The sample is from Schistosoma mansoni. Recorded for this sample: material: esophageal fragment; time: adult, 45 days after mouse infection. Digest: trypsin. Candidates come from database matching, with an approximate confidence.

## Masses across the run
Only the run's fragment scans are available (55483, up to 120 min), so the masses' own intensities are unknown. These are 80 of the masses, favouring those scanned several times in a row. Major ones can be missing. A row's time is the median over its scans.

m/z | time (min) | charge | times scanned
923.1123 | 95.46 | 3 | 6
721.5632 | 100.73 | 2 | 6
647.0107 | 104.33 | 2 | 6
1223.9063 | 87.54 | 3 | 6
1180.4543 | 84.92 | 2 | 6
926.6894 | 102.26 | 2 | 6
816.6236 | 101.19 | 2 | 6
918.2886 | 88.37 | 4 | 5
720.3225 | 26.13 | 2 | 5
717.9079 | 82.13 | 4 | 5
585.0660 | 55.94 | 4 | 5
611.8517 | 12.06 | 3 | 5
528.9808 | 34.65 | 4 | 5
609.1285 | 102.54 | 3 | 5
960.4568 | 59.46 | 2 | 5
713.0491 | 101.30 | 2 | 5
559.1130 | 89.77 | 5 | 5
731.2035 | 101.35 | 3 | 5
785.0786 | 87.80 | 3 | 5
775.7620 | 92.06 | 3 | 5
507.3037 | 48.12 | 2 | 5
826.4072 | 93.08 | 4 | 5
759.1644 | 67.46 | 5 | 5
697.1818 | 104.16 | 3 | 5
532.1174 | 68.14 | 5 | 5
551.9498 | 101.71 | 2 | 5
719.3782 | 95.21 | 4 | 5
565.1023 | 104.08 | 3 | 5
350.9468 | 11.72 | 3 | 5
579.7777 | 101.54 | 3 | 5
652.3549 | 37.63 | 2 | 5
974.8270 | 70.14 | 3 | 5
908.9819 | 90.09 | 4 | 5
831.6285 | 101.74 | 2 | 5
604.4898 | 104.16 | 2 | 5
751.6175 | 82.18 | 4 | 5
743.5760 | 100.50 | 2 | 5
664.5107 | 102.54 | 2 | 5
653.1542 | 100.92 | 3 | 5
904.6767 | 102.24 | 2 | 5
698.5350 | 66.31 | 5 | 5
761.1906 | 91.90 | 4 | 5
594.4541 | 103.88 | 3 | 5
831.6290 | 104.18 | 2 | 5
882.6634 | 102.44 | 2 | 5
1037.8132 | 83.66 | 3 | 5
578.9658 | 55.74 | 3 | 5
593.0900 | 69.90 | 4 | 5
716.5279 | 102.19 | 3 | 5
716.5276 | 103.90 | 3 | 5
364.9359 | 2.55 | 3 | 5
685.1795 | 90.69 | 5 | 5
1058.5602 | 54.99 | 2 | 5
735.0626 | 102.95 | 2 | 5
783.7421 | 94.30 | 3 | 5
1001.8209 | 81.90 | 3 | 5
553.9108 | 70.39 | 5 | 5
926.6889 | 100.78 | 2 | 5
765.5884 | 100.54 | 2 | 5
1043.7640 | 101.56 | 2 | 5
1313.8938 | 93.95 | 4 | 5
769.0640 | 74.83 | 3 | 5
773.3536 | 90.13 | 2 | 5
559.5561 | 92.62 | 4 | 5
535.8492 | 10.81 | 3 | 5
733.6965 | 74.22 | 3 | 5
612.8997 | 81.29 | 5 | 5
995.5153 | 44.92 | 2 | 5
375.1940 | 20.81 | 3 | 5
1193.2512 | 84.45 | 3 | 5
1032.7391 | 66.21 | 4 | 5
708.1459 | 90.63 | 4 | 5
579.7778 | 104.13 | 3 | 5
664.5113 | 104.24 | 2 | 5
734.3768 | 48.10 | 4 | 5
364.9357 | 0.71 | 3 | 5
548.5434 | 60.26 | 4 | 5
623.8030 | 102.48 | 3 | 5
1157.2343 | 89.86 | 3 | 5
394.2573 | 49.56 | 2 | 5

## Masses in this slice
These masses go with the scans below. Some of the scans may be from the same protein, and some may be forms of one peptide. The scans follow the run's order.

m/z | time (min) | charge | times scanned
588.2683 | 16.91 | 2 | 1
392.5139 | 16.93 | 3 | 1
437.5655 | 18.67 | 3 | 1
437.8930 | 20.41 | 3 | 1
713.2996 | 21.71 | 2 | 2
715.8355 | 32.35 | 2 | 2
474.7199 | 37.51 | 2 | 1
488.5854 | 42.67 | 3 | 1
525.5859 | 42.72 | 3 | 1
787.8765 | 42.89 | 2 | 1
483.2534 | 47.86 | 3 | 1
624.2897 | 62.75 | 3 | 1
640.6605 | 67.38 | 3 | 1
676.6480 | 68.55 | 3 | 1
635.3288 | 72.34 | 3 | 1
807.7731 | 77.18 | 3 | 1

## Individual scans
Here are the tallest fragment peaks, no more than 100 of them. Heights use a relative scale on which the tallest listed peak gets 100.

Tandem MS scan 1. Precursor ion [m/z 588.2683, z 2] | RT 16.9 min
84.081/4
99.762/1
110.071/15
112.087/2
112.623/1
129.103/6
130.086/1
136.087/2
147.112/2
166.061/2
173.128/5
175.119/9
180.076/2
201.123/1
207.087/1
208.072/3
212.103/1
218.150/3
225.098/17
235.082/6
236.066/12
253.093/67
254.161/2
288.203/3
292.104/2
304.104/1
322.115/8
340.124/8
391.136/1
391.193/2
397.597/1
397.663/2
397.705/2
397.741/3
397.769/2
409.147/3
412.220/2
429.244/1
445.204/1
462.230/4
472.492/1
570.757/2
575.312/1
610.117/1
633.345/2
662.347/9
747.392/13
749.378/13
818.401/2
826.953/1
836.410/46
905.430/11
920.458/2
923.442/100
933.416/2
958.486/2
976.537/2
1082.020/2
Plausible peptides:
1. DHSSSSLASER	confident
Protein: Thimet oligopeptidase (M03 family) (G4LW91)
Fragment matches: imm(H) = 110.071; imm(R-NH3) = 112.087; int SL-CO = 173.128; y1+ = 175.119; int SL = 201.123; a2+ = 225.098; b2-H2O+ = 235.082; b2+ = 253.093; b3-H2O+ = 322.115; b3+ = 340.124; y3+ = 391.193; b4-H2O+ = 409.147; y4-NH3+ = 445.204; y4+ = 462.230; y5+ = 575.312; y6+ = 662.347; y7+ = 749.378; y8-H2O+ = 818.401; y8+ = 836.410; y9-H2O+ = 905.430; y9+ = 923.442
Likely interfering peptide: RPHEINPNAK, charge 2, m/z 588.32; its peaks: y1+ = 147.112; y2+ = 218.150; b2+ = 254.161; y4+ = 429.244; b5+ = 633.345; b6+ = 747.392; b8+ = 958.486

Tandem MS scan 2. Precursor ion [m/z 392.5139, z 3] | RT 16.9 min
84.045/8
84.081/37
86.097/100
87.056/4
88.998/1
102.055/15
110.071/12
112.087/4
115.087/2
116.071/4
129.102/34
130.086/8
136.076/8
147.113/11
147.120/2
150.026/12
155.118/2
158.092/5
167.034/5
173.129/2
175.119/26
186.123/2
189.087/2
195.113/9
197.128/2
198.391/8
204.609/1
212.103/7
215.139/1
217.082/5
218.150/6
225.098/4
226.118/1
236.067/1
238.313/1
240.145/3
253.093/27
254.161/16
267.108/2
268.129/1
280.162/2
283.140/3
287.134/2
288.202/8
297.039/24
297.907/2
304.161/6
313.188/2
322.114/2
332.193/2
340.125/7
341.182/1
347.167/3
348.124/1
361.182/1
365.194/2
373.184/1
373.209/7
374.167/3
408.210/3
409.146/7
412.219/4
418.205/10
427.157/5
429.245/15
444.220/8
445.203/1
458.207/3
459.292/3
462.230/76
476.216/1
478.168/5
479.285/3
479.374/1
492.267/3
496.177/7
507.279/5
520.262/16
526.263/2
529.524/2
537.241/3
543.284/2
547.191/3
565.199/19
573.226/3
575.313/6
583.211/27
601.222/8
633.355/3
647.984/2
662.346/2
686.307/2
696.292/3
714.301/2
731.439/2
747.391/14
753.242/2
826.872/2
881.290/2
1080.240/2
Same neutral mass as scan 1, in a different charge state and at about the same time. Recurring here: scan 1's b2+, b3+, y1+, y4+, y5+ and y6+.
Plausible peptides:
1. DHSSSSLASER	confident
Protein: Thimet oligopeptidase (M03 family) (G4LW91)
Fragment matches: imm(E-H2O) = 84.045; imm(L/I) = 86.097; imm(E) = 102.055; imm(H) = 110.071; imm(R-NH3) = 112.087; y1-NH3+ = 158.092; y1+ = 175.119; int SE-CO = 189.087; int SE = 217.082; a2+ = 225.098; b2+ = 253.093; y2-NH3+ = 287.134; y2+ = 304.161; b3-H2O+ = 322.114; b3+ = 340.125; y3-H2O+ = 373.184; y3-NH3+ = 374.167; b4-H2O+ = 409.146; b4+ = 427.157; y4-H2O+ = 444.220; y4-NH3+ = 445.203; y4+ = 462.230; b5-H2O+ = 496.177; a6+ = 573.226; y5+ = 575.313; b6-H2O+ = 583.211; b6+ = 601.222; y6+ = 662.346; a7+ = 686.307; b7-H2O+ = 696.292; b7+ = 714.301
Likely interfering peptide: RPHEINPNAK, charge 3, m/z 392.55; its peaks: y1+ = 147.113; y2+ = 218.150; b2+ = 254.161; y3+ = 332.193; y4+ = 429.245; b4+ = 520.262; y5+ = 543.284; b6+ = 747.391

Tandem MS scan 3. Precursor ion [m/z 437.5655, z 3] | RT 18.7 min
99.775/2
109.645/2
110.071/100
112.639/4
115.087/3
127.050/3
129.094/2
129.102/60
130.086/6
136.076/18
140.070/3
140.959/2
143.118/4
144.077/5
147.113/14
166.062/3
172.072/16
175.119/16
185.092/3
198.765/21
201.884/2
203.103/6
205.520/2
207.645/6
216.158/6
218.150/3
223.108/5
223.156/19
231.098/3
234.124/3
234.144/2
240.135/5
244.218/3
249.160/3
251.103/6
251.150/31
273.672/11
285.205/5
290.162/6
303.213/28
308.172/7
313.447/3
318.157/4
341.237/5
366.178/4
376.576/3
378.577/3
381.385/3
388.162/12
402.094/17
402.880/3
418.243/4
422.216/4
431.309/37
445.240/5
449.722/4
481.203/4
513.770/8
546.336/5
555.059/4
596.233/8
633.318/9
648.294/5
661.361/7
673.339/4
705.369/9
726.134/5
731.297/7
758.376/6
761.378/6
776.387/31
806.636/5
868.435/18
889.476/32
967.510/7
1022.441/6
Plausible peptides:
1. NGLHLDDDKRK	confident
Protein: Thimet oligopeptidase (M03 family) (G4LW91)
Fragment matches: imm(H) = 110.071; y1-H2O+ = 129.102; y1-NH3+ = 130.086; a2+ = 144.077; y1+ = 147.113; b2+ = 172.072; y3-NH3++ = 207.645; y3++ = 216.158; int LH-CO = 223.156; int LH = 251.150; y4++ = 273.672; y2-H2O+ = 285.205; y2+ = 303.213; int GLH = 308.172; int HLD = 366.178; b4+ = 422.216; y3+ = 431.309; y7++ = 445.240; int HLDD = 481.203; y8++ = 513.770; y4+ = 546.336; y5+ = 661.361; y6-H2O+ = 758.376; y6+ = 776.387; y7+ = 889.476

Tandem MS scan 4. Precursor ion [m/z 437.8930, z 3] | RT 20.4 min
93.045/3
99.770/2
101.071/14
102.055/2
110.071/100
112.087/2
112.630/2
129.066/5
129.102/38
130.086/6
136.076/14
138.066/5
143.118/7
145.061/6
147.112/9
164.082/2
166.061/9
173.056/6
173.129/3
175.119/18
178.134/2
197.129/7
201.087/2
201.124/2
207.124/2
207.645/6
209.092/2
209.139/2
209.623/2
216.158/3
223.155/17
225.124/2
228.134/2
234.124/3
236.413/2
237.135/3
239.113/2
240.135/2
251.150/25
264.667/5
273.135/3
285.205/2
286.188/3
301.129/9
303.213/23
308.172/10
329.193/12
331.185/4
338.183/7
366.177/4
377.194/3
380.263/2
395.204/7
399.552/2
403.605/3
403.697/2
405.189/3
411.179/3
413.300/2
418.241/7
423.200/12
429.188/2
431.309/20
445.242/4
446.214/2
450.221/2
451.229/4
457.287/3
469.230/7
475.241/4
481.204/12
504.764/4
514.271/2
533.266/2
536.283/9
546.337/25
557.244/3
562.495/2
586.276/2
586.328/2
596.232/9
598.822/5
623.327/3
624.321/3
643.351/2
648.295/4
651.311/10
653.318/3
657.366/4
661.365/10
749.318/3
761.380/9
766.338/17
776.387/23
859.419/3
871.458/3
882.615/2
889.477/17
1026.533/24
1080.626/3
Relative to scan 3, this peptide measures about 0.98 Da heavier. Shared peaks include that scan's y2+, y3+, y3++, y4+, y5+, y6+, y7+ and y7++. Moved by the same mass: that scan's b2+ to 173.056, b4+ to 423.200.
Plausible peptides:
1. N(+0.98)GLHLDDDKRK	confident
Protein: Thimet oligopeptidase (M03 family) (G4LW91)
Fragment matches: imm(H) = 110.071; imm(R-NH3) = 112.087; y1-H2O+ = 129.102; y1-NH3+ = 130.086; a2+ = 145.061; y1+ = 147.112; b2+ = 173.056; y3-NH3++ = 207.645; y3++ = 216.158; int LH-CO = 223.155; int LH = 251.150; y4-H2O++ = 264.667; y2-H2O+ = 285.205; y2-NH3+ = 286.188; y2+ = 303.213; int GLH = 308.172; y5++ = 331.185; int HLD = 366.177; a4+ = 395.204; y10+++ = 399.552; b4-H2O+ = 405.189; y3-H2O+ = 413.300; b4+ = 423.200; y3+ = 431.309; y7++ = 445.242; int HLDD = 481.204; y8-H2O++ = 504.764; b5+ = 536.283; y4+ = 546.337; y10++ = 598.822; y5-H2O+ = 643.351; b6+ = 651.311; y5+ = 661.365; b7-NH3+ = 749.318; b7+ = 766.338; y6+ = 776.387; y7-H2O+ = 871.458; y7+ = 889.477; y8+ = 1026.533

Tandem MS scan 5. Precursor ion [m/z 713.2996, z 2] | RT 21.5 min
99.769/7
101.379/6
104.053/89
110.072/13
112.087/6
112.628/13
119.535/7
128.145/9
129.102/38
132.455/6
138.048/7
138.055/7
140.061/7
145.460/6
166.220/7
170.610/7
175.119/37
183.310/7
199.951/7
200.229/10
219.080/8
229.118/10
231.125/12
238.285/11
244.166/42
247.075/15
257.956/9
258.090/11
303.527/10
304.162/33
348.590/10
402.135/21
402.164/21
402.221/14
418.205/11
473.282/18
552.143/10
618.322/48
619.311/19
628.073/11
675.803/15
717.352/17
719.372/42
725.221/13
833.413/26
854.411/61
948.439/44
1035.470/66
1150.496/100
Plausible peptides:
1. GSMDSN(+0.98)NTTVNER	confident
Protein: Thimet oligopeptidase (M03 family) (G4LW91)
Fragment matches: imm(M) = 104.053; imm(R-NH3) = 112.087; y1+ = 175.119; int SM = 219.080; int MD = 247.075; b3-H2O+ = 258.090; y2+ = 304.162; y3+ = 418.205; y5+ = 618.322; y6+ = 719.372; y7+ = 833.413; y8+ = 948.439; y9+ = 1035.470; y10+ = 1150.496

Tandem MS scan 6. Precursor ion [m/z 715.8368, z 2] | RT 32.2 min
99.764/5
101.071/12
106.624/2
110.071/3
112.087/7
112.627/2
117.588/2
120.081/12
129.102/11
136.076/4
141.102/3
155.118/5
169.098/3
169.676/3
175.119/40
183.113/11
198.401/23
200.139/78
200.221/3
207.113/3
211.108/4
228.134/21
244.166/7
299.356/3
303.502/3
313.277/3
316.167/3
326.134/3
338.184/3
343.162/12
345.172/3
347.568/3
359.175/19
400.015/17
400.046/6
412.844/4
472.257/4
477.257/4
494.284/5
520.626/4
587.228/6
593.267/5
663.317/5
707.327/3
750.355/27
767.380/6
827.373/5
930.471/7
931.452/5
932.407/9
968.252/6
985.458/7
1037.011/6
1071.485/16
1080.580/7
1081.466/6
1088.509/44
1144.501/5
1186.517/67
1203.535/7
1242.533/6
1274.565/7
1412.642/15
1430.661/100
Plausible peptides:
1. NIDSSFSGEYRR	probable
Protein: Thimet oligopeptidase (M03 family) (G4LW91)
Fragment matches: imm(R-NH3) = 112.087; imm(F) = 120.081; imm(Y) = 136.076; y1+ = 175.119; a2+ = 200.139; b2-NH3+ = 211.108; b2+ = 228.134; b3-NH3+ = 326.134; b3+ = 343.162; y3-NH3+ = 477.257; y3+ = 494.284; y10-H2O++ = 593.267; y5-NH3+ = 663.317; precursor-NH3++ = 707.327; y6-NH3+ = 750.355; y6+ = 767.380; y9-NH3+ = 1071.485; y9+ = 1088.509; y10-NH3+ = 1186.517; y10+ = 1203.535; precursor+ = 1430.661

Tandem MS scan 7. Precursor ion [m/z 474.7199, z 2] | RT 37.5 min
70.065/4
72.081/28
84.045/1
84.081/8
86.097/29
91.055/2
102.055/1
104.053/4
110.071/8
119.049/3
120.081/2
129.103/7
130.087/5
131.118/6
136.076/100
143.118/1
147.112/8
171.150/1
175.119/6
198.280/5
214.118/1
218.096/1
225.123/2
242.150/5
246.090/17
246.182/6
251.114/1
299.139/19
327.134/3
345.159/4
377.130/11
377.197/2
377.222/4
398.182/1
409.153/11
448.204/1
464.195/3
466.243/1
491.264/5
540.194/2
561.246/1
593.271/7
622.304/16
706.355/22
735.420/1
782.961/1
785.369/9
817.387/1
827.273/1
Plausible peptides:
1. YYMNMVK	confident
Protein: Thimet oligopeptidase (M03 family) (G4LW91)
Fragment matches: imm(V) = 72.081; imm(K-NH3) = 84.081; imm(M) = 104.053; y1-H2O+ = 129.103; y1-NH3+ = 130.087; imm(Y) = 136.076; y1+ = 147.112; int MN-CO = 218.096; int MN = 246.090; y2+ = 246.182; a2+ = 299.139; b2+ = 327.134; int NMV = 345.159; int MNM = 377.130; y3+ = 377.222; int YMN = 409.153; y4+ = 491.264; int YMNM = 540.194; y5+ = 622.304; y6+ = 785.369

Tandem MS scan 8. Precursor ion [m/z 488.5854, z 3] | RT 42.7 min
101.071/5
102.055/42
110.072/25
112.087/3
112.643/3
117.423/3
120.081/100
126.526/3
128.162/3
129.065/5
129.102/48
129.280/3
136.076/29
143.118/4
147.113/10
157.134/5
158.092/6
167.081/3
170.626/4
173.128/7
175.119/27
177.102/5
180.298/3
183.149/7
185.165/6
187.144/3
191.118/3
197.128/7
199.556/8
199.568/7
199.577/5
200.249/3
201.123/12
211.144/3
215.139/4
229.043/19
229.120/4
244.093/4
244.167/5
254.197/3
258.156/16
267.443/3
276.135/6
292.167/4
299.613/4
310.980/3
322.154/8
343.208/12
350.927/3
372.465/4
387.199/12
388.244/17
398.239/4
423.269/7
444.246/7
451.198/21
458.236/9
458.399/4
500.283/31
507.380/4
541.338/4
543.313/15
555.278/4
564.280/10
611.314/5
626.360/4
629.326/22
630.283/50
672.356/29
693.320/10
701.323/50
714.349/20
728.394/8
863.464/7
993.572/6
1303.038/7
Plausible peptides:
1. KLSDVEVELEM(+15.99)R	probable
Protein: Thimet oligopeptidase (M03 family) (G4LW91)
Fragment matches: imm(E) = 102.055; imm(R-NH3) = 112.087; y1-NH3+ = 158.092; y1+ = 175.119; y2-CH4SO+ = 258.156; y2+ = 322.154; y3-CH4SO+ = 387.199; b4+ = 444.246; y3+ = 451.198; y4-CH4SO+ = 500.283; b5+ = 543.313; y4+ = 564.280; y5-CH4SO+ = 629.326; b6+ = 672.356; y5+ = 693.320; y6-CH4SO+ = 728.394

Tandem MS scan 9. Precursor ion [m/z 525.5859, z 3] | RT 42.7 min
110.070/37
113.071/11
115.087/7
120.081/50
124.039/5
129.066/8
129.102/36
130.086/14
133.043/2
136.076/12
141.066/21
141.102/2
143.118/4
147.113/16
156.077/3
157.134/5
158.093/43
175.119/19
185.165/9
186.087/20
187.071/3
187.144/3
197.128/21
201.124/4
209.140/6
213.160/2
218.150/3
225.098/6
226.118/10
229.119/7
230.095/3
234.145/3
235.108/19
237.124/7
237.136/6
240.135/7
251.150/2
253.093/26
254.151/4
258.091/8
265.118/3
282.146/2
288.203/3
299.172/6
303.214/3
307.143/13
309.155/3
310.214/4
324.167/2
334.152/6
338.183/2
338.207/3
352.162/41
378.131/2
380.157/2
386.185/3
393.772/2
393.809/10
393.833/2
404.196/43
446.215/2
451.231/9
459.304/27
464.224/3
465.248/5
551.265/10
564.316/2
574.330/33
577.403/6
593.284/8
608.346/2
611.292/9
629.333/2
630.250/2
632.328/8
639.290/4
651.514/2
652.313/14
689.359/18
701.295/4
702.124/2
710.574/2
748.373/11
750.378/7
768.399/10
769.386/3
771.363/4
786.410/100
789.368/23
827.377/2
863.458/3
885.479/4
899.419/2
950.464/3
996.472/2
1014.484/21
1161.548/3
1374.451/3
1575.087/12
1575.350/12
Plausible peptides:
1. NAIDFPQHTFPC(+57.02)K	confident
Protein: Thimet oligopeptidase (M03 family) (G4LW91)
Fragment matches: imm(H) = 110.070; imm(F) = 120.081; y1-H2O+ = 129.102; y1-NH3+ = 130.086; imm(C(cam)) = 133.043; y1+ = 147.113; a2+ = 158.093; b2+ = 186.087; b3-NH3+ = 282.146; b3+ = 299.172; y2+ = 307.143; y6-H2O++ = 386.185; y3+ = 404.196; int PQHT = 464.224; y4+ = 551.265; int PQHTF = 611.292; y5+ = 652.313; y6-H2O+ = 771.363; y6+ = 789.368; y7-H2O+ = 899.419; y8-H2O+ = 996.472; y8+ = 1014.484; y9+ = 1161.548

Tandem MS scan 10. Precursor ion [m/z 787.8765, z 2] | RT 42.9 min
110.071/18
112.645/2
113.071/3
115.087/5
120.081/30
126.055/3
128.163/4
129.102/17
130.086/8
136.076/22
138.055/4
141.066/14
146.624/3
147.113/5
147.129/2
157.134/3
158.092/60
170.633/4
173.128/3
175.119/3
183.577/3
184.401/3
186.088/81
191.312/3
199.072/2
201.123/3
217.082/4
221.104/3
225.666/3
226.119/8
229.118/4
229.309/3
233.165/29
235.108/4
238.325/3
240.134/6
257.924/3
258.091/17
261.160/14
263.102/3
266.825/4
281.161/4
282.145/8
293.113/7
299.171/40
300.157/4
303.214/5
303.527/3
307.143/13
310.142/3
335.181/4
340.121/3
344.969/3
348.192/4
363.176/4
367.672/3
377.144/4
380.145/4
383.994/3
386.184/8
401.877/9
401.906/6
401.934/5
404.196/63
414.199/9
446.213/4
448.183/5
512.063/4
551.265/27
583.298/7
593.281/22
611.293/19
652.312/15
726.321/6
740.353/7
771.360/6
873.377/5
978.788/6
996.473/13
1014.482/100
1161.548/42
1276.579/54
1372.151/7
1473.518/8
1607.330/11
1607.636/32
The same neutral mass as scan 9, in a different charge state and at about the same time. Recurring here: that scan's b3+, y1+, y2+, y3+, y4+, y5+, y8+ and y9+.
Plausible peptides:
1. NAIDFPQHTFPC(+57.02)K	confident
Protein: Thimet oligopeptidase (M03 family) (G4LW91)
Fragment matches: imm(H) = 110.071; imm(F) = 120.081; y1-H2O+ = 129.102; y1-NH3+ = 130.086; y1+ = 147.113; a2+ = 158.092; b2+ = 186.088; int ID-CO = 201.123; int PQ = 226.119; int ID = 229.118; int DF-CO = 235.108; int PC(+57.02) = 258.091; int DF = 263.102; b3-H2O+ = 281.161; b3-NH3+ = 282.145; b3+ = 299.171; int AID = 300.157; y2+ = 307.143; int PQH = 363.176; y6-H2O++ = 386.184; y3+ = 404.196; b4+ = 414.199; y4+ = 551.265; int PQHTF = 611.293; y5+ = 652.312; y6-H2O+ = 771.360; y8-H2O+ = 996.473; y8+ = 1014.482; y9+ = 1161.548; y10+ = 1276.579

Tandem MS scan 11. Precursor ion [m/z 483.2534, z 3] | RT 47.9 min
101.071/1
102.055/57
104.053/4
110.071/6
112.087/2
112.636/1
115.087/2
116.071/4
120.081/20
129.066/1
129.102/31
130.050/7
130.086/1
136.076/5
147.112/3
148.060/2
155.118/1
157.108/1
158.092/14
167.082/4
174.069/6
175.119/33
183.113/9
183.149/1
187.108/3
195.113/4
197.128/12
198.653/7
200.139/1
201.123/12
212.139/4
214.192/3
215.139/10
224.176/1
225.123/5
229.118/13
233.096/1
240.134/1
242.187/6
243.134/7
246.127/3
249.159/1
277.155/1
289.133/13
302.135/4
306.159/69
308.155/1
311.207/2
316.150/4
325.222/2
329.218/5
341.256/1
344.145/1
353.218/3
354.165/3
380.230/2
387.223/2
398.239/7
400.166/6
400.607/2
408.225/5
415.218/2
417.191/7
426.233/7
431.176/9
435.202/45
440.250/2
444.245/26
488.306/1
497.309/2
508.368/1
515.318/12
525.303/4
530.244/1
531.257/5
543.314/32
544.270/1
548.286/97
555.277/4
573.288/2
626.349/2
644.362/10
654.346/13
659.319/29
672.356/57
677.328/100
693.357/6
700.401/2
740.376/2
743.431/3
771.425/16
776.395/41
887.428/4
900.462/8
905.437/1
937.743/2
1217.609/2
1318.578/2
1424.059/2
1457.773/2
Against scan 8, the neutral mass is about 16.00 Da lighter. Recurring here: that scan's b4+, b5+, b6+ and y1+. Shifted by that mass: scan 8's y2+ to 306.159, y3+ to 435.202, y4+ to 548.286, y5+ to 677.328.
Plausible peptides:
1. KLSDVEVELEMR	confident
Protein: Thimet oligopeptidase (M03 family) (G4LW91)
Fragment matches: imm(E) = 102.055; imm(M) = 104.053; imm(R-NH3) = 112.087; y1-H2O+ = 157.108; y1-NH3+ = 158.092; y1+ = 175.119; int LS-H2O = 183.113; int LS = 201.123; a2+ = 214.192; int EL-CO = 215.139; b2-H2O+ = 224.176; int EL-H2O = 225.123; int VE = 229.118; b2+ = 242.187; int EL = 243.134; y2-NH3+ = 289.133; int SDV = 302.135; y2+ = 306.159; b3-H2O+ = 311.207; int LSD = 316.150; b3+ = 329.218; int DVE = 344.145; int LSDV = 415.218; y3-H2O+ = 417.191; b4-H2O+ = 426.233; int SDVE = 431.176; y3+ = 435.202; b4+ = 444.245; a5+ = 515.318; b5-H2O+ = 525.303; y4-NH3+ = 531.257; b5+ = 543.314; y4+ = 548.286; a6+ = 644.362; b6-H2O+ = 654.346; y5-H2O+ = 659.319; b6+ = 672.356; y5+ = 677.328; a7+ = 743.431; b7+ = 771.425; y6+ = 776.395; y7-H2O+ = 887.428; b8+ = 900.462; y7+ = 905.437

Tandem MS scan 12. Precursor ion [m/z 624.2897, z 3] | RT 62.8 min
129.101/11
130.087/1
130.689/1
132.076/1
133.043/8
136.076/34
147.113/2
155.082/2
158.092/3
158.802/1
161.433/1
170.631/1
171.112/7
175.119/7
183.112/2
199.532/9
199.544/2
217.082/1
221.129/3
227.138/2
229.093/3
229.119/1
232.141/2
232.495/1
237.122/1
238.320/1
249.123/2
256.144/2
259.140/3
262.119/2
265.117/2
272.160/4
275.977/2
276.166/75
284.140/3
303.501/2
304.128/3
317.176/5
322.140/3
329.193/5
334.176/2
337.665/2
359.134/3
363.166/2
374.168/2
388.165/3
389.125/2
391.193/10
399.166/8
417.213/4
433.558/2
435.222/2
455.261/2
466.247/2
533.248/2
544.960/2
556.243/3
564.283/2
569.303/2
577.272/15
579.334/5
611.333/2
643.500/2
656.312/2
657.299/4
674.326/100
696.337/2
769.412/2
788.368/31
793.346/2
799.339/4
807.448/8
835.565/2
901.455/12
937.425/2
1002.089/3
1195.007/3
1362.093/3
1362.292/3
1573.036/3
Plausible peptides:
1. LGYTFNNC(+57.02)LNPWDTR	confident
Protein: Thimet oligopeptidase (M03 family) (G4LW91)
Fragment matches: imm(C(cam)) = 133.043; imm(Y) = 136.076; y1-NH3+ = 158.092; b2+ = 171.112; y1+ = 175.119; int DT = 217.082; int TF-CO = 221.129; int NN = 229.093; int YT-CO = 237.122; int TF = 249.123; int PW-CO = 256.144; y2-NH3+ = 259.140; int FN = 262.119; int YT = 265.117; y2+ = 276.166; int PW = 284.140; int GYT-H2O = 304.128; int GYT = 322.140; b3+ = 334.176; y5++ = 337.665; int TFN = 363.166; y3-NH3+ = 374.168; int NC(+57.02)L = 388.165; int NNC(+57.02) = 389.125; y3+ = 391.193; int PWD = 399.166; b4-H2O+ = 417.213; b4+ = 435.222; b5-H2O+ = 564.283; y4+ = 577.272; y5-H2O+ = 656.312; y5-NH3+ = 657.299; y5+ = 674.326; b6+ = 696.337; y6+ = 788.368; b7-NH3+ = 793.346; y7+ = 901.455

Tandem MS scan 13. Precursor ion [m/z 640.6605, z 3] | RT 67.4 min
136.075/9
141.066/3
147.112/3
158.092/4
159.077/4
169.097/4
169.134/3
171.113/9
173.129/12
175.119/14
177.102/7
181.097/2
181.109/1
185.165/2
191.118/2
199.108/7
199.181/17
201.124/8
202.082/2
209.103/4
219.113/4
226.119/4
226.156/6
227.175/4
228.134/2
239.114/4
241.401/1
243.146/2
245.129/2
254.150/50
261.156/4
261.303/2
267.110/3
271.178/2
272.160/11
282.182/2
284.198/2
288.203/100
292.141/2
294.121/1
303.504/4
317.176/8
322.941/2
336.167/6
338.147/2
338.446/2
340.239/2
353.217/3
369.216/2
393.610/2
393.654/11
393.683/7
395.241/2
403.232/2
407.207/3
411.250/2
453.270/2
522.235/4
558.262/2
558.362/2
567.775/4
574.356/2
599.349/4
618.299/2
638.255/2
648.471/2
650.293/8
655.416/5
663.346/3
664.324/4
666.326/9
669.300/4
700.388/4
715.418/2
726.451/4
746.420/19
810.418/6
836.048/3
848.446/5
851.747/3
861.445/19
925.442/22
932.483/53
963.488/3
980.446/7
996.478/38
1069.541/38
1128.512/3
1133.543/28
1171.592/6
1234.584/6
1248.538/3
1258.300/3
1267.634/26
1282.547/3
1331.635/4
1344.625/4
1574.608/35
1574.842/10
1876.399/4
Plausible peptides:
1. ASILGFPTHADFM(+15.99)LDLR	confident
Protein: Thimet oligopeptidase (M03 family) (G4LW91)
Fragment matches: b2-H2O+ = 141.066; y1-NH3+ = 158.092; b2+ = 159.077; y1+ = 175.119; b3-H2O+ = 254.150; y2-NH3+ = 271.178; b3+ = 272.160; int ILG = 284.198; y2+ = 288.203; int PTH = 336.167; y3+ = 403.232; int PTHA = 407.207; y9-H2O++ = 558.262; y5-CH4SO+ = 599.349; y5+ = 663.346; y11++ = 666.326; int PTHADF = 669.300; y6-CH4SO+ = 746.420; y6+ = 810.418; y7-CH4SO+ = 861.445; y7+ = 925.442; y8-CH4SO+ = 932.483; y8+ = 996.478; y9-CH4SO+ = 1069.541; y9+ = 1133.543; y10+ = 1234.584; y11-CH4SO+ = 1267.634; y11+ = 1331.635

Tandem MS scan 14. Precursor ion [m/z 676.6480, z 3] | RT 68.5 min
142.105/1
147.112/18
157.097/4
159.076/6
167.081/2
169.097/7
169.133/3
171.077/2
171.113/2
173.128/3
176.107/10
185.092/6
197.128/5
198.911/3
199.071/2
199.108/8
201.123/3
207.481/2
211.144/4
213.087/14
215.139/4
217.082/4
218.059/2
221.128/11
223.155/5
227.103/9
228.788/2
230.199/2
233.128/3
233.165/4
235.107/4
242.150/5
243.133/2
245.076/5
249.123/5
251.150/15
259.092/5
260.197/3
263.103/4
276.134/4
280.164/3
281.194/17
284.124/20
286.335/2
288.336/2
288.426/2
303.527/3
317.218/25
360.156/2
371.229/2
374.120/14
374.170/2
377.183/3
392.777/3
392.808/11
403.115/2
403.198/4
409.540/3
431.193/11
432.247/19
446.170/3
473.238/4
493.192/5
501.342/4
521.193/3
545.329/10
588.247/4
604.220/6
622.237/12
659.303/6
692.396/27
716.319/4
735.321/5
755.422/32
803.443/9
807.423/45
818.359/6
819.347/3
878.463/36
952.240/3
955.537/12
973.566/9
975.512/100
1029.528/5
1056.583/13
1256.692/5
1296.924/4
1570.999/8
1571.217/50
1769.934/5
Plausible peptides:
1. FTDEELTGC(+57.02)PADFIDGLK	confident
Protein: Thimet oligopeptidase (M03 family) (G4LW91)
Fragment matches: y1+ = 147.112; int TG = 159.076; int PA = 169.097; int GL = 171.113; int LT-H2O = 197.128; int TD-H2O = 199.071; int LT = 215.139; int TD = 217.082; int GC(+57.02) = 218.059; a2+ = 221.128; int DF-CO = 235.107; int EL = 243.133; int DE = 245.076; b2+ = 249.123; int EE = 259.092; y2+ = 260.197; int DF = 263.103; int PAD = 284.124; y3+ = 317.218; int DEE = 374.120; int PADF = 431.193; y4+ = 432.247; b4+ = 493.192; y5+ = 545.329; b5-H2O+ = 604.220; b5+ = 622.237; int PADFID = 659.303; y6+ = 692.396; b6+ = 735.321; y7+ = 807.423; b7-H2O+ = 818.359; y8+ = 878.463; y9+ = 975.512

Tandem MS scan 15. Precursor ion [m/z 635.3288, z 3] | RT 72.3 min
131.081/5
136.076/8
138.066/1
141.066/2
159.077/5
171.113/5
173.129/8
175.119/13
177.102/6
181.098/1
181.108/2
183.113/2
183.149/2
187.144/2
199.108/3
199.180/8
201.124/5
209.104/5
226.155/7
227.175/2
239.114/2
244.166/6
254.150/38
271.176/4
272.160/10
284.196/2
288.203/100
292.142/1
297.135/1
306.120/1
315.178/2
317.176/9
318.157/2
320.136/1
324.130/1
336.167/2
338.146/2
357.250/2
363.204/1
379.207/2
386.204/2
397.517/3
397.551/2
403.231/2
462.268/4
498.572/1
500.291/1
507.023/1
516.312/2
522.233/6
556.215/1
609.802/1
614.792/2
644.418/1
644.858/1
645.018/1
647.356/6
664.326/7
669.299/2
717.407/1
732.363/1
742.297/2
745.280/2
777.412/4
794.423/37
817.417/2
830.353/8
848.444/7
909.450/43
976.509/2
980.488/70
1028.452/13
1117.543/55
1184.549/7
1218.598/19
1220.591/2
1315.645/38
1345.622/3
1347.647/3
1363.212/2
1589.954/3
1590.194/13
Compared with scan 13, this peptide measures about 16.00 Da lighter. Recurring here: that scan's b2+, b3+, y1+, y2+ and y3+. Moved by the same mass: that scan's y5+ to 647.356, y6+ to 794.423, y7+ to 909.450, y8+ to 980.488, y9+ to 1117.543.
Plausible peptides:
1. ASILGFPTHADFMLDLR	confident
Protein: Thimet oligopeptidase (M03 family) (G4LW91)
Fragment matches: a2+ = 131.081; b2-H2O+ = 141.066; b2+ = 159.077; int LG = 171.113; int SI-CO = 173.129; y1+ = 175.119; int PT-H2O = 181.098; int HA-CO = 181.108; int SI-H2O = 183.113; int PT = 199.108; int IL-CO = 199.180; int SI = 201.124; int HA = 209.104; int IL = 227.175; int TH = 239.114; a3+ = 244.166; b3-H2O+ = 254.150; y2-NH3+ = 271.176; b3+ = 272.160; int ILG = 284.196; y2+ = 288.203; y5-H2O++ = 315.178; int PTH-H2O = 318.157; int HAD = 324.130; int PTH = 336.167; y3-NH3+ = 386.204; y3+ = 403.231; y4+ = 516.312; int PTHAD = 522.233; y10++ = 609.802; y5+ = 647.356; int PTHADF = 669.299; y6+ = 794.423; y7+ = 909.450; y8+ = 980.488; y9+ = 1117.543; y10+ = 1218.598; y11+ = 1315.645

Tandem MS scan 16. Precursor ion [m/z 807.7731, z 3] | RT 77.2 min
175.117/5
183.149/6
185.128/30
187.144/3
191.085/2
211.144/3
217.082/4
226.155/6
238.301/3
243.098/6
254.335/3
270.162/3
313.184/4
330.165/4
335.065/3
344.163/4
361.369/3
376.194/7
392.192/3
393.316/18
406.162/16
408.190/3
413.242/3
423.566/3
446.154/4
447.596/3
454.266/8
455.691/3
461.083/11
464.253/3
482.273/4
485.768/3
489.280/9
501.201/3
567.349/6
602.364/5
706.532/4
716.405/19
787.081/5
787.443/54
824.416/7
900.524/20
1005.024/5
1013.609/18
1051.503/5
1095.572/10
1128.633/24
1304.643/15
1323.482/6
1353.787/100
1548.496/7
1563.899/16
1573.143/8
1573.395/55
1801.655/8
Plausible peptides:
1. ALLDTNDDPIPKDLLANLINSR	confident
Protein: Thimet oligopeptidase (M03 family) (G4LW91)
Fragment matches: y1+ = 175.117; int PI-CO = 183.149; b2+ = 185.128; int PI = 211.144; int DT = 217.082; int PK = 226.155; int LDT = 330.165; y3+ = 376.194; b4+ = 413.242; int DTND = 446.154; int IPKD = 454.266; y4+ = 489.280; int PKDLL = 567.349; y5+ = 602.364; y6+ = 716.405; y7+ = 787.443; y8+ = 900.524; y18++ = 1005.024; y9+ = 1013.609; b10-NH3+ = 1051.503; y10+ = 1128.633; y12+ = 1353.787; y14+ = 1563.899

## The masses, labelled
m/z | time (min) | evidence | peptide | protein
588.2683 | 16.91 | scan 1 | DHSSSSLASER | Thimet oligopeptidase (M03 family) (G4LW91)
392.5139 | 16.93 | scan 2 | DHSSSSLASER | Thimet oligopeptidase (M03 family) (G4LW91)
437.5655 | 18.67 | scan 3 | NGLHLDDDKRK | Thimet oligopeptidase (M03 family) (G4LW91)
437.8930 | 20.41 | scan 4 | N(+0.98)GLHLDDDKRK | Thimet oligopeptidase (M03 family) (G4LW91)
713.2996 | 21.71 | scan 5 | GSMDSN(+0.98)NTTVNER | Thimet oligopeptidase (M03 family) (G4LW91)
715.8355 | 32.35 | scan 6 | NIDSSFSGEYRR | Thimet oligopeptidase (M03 family) (G4LW91)
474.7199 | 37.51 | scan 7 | YYMNMVK | Thimet oligopeptidase (M03 family) (G4LW91)
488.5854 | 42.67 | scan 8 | KLSDVEVELEM(+15.99)R | Thimet oligopeptidase (M03 family) (G4LW91)
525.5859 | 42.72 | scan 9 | NAIDFPQHTFPC(+57.02)K | Thimet oligopeptidase (M03 family) (G4LW91)
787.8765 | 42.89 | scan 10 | NAIDFPQHTFPC(+57.02)K | Thimet oligopeptidase (M03 family) (G4LW91)
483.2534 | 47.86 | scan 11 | KLSDVEVELEMR | Thimet oligopeptidase (M03 family) (G4LW91)
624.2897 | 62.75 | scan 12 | LGYTFNNC(+57.02)LNPWDTR | Thimet oligopeptidase (M03 family) (G4LW91)
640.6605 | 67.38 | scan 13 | ASILGFPTHADFM(+15.99)LDLR | Thimet oligopeptidase (M03 family) (G4LW91)
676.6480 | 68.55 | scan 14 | FTDEELTGC(+57.02)PADFIDGLK | Thimet oligopeptidase (M03 family) (G4LW91)
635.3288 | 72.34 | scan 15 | ASILGFPTHADFMLDLR | Thimet oligopeptidase (M03 family) (G4LW91)
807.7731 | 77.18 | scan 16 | ALLDTNDDPIPKDLLANLINSR | Thimet oligopeptidase (M03 family) (G4LW91)

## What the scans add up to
- Scans 1, 2, 3, 4, 5, 6, 7, 8, 9, 10, 11, 12, 13, 14, 15 and 16: 11 peptides of Thimet oligopeptidase (M03 family) (G4LW91). These scans cover residues 62-74, 86-97, 110-121, 133-143, 172-189, 248-264, 305-326, 417-440 and 520-541 of its 682 residues.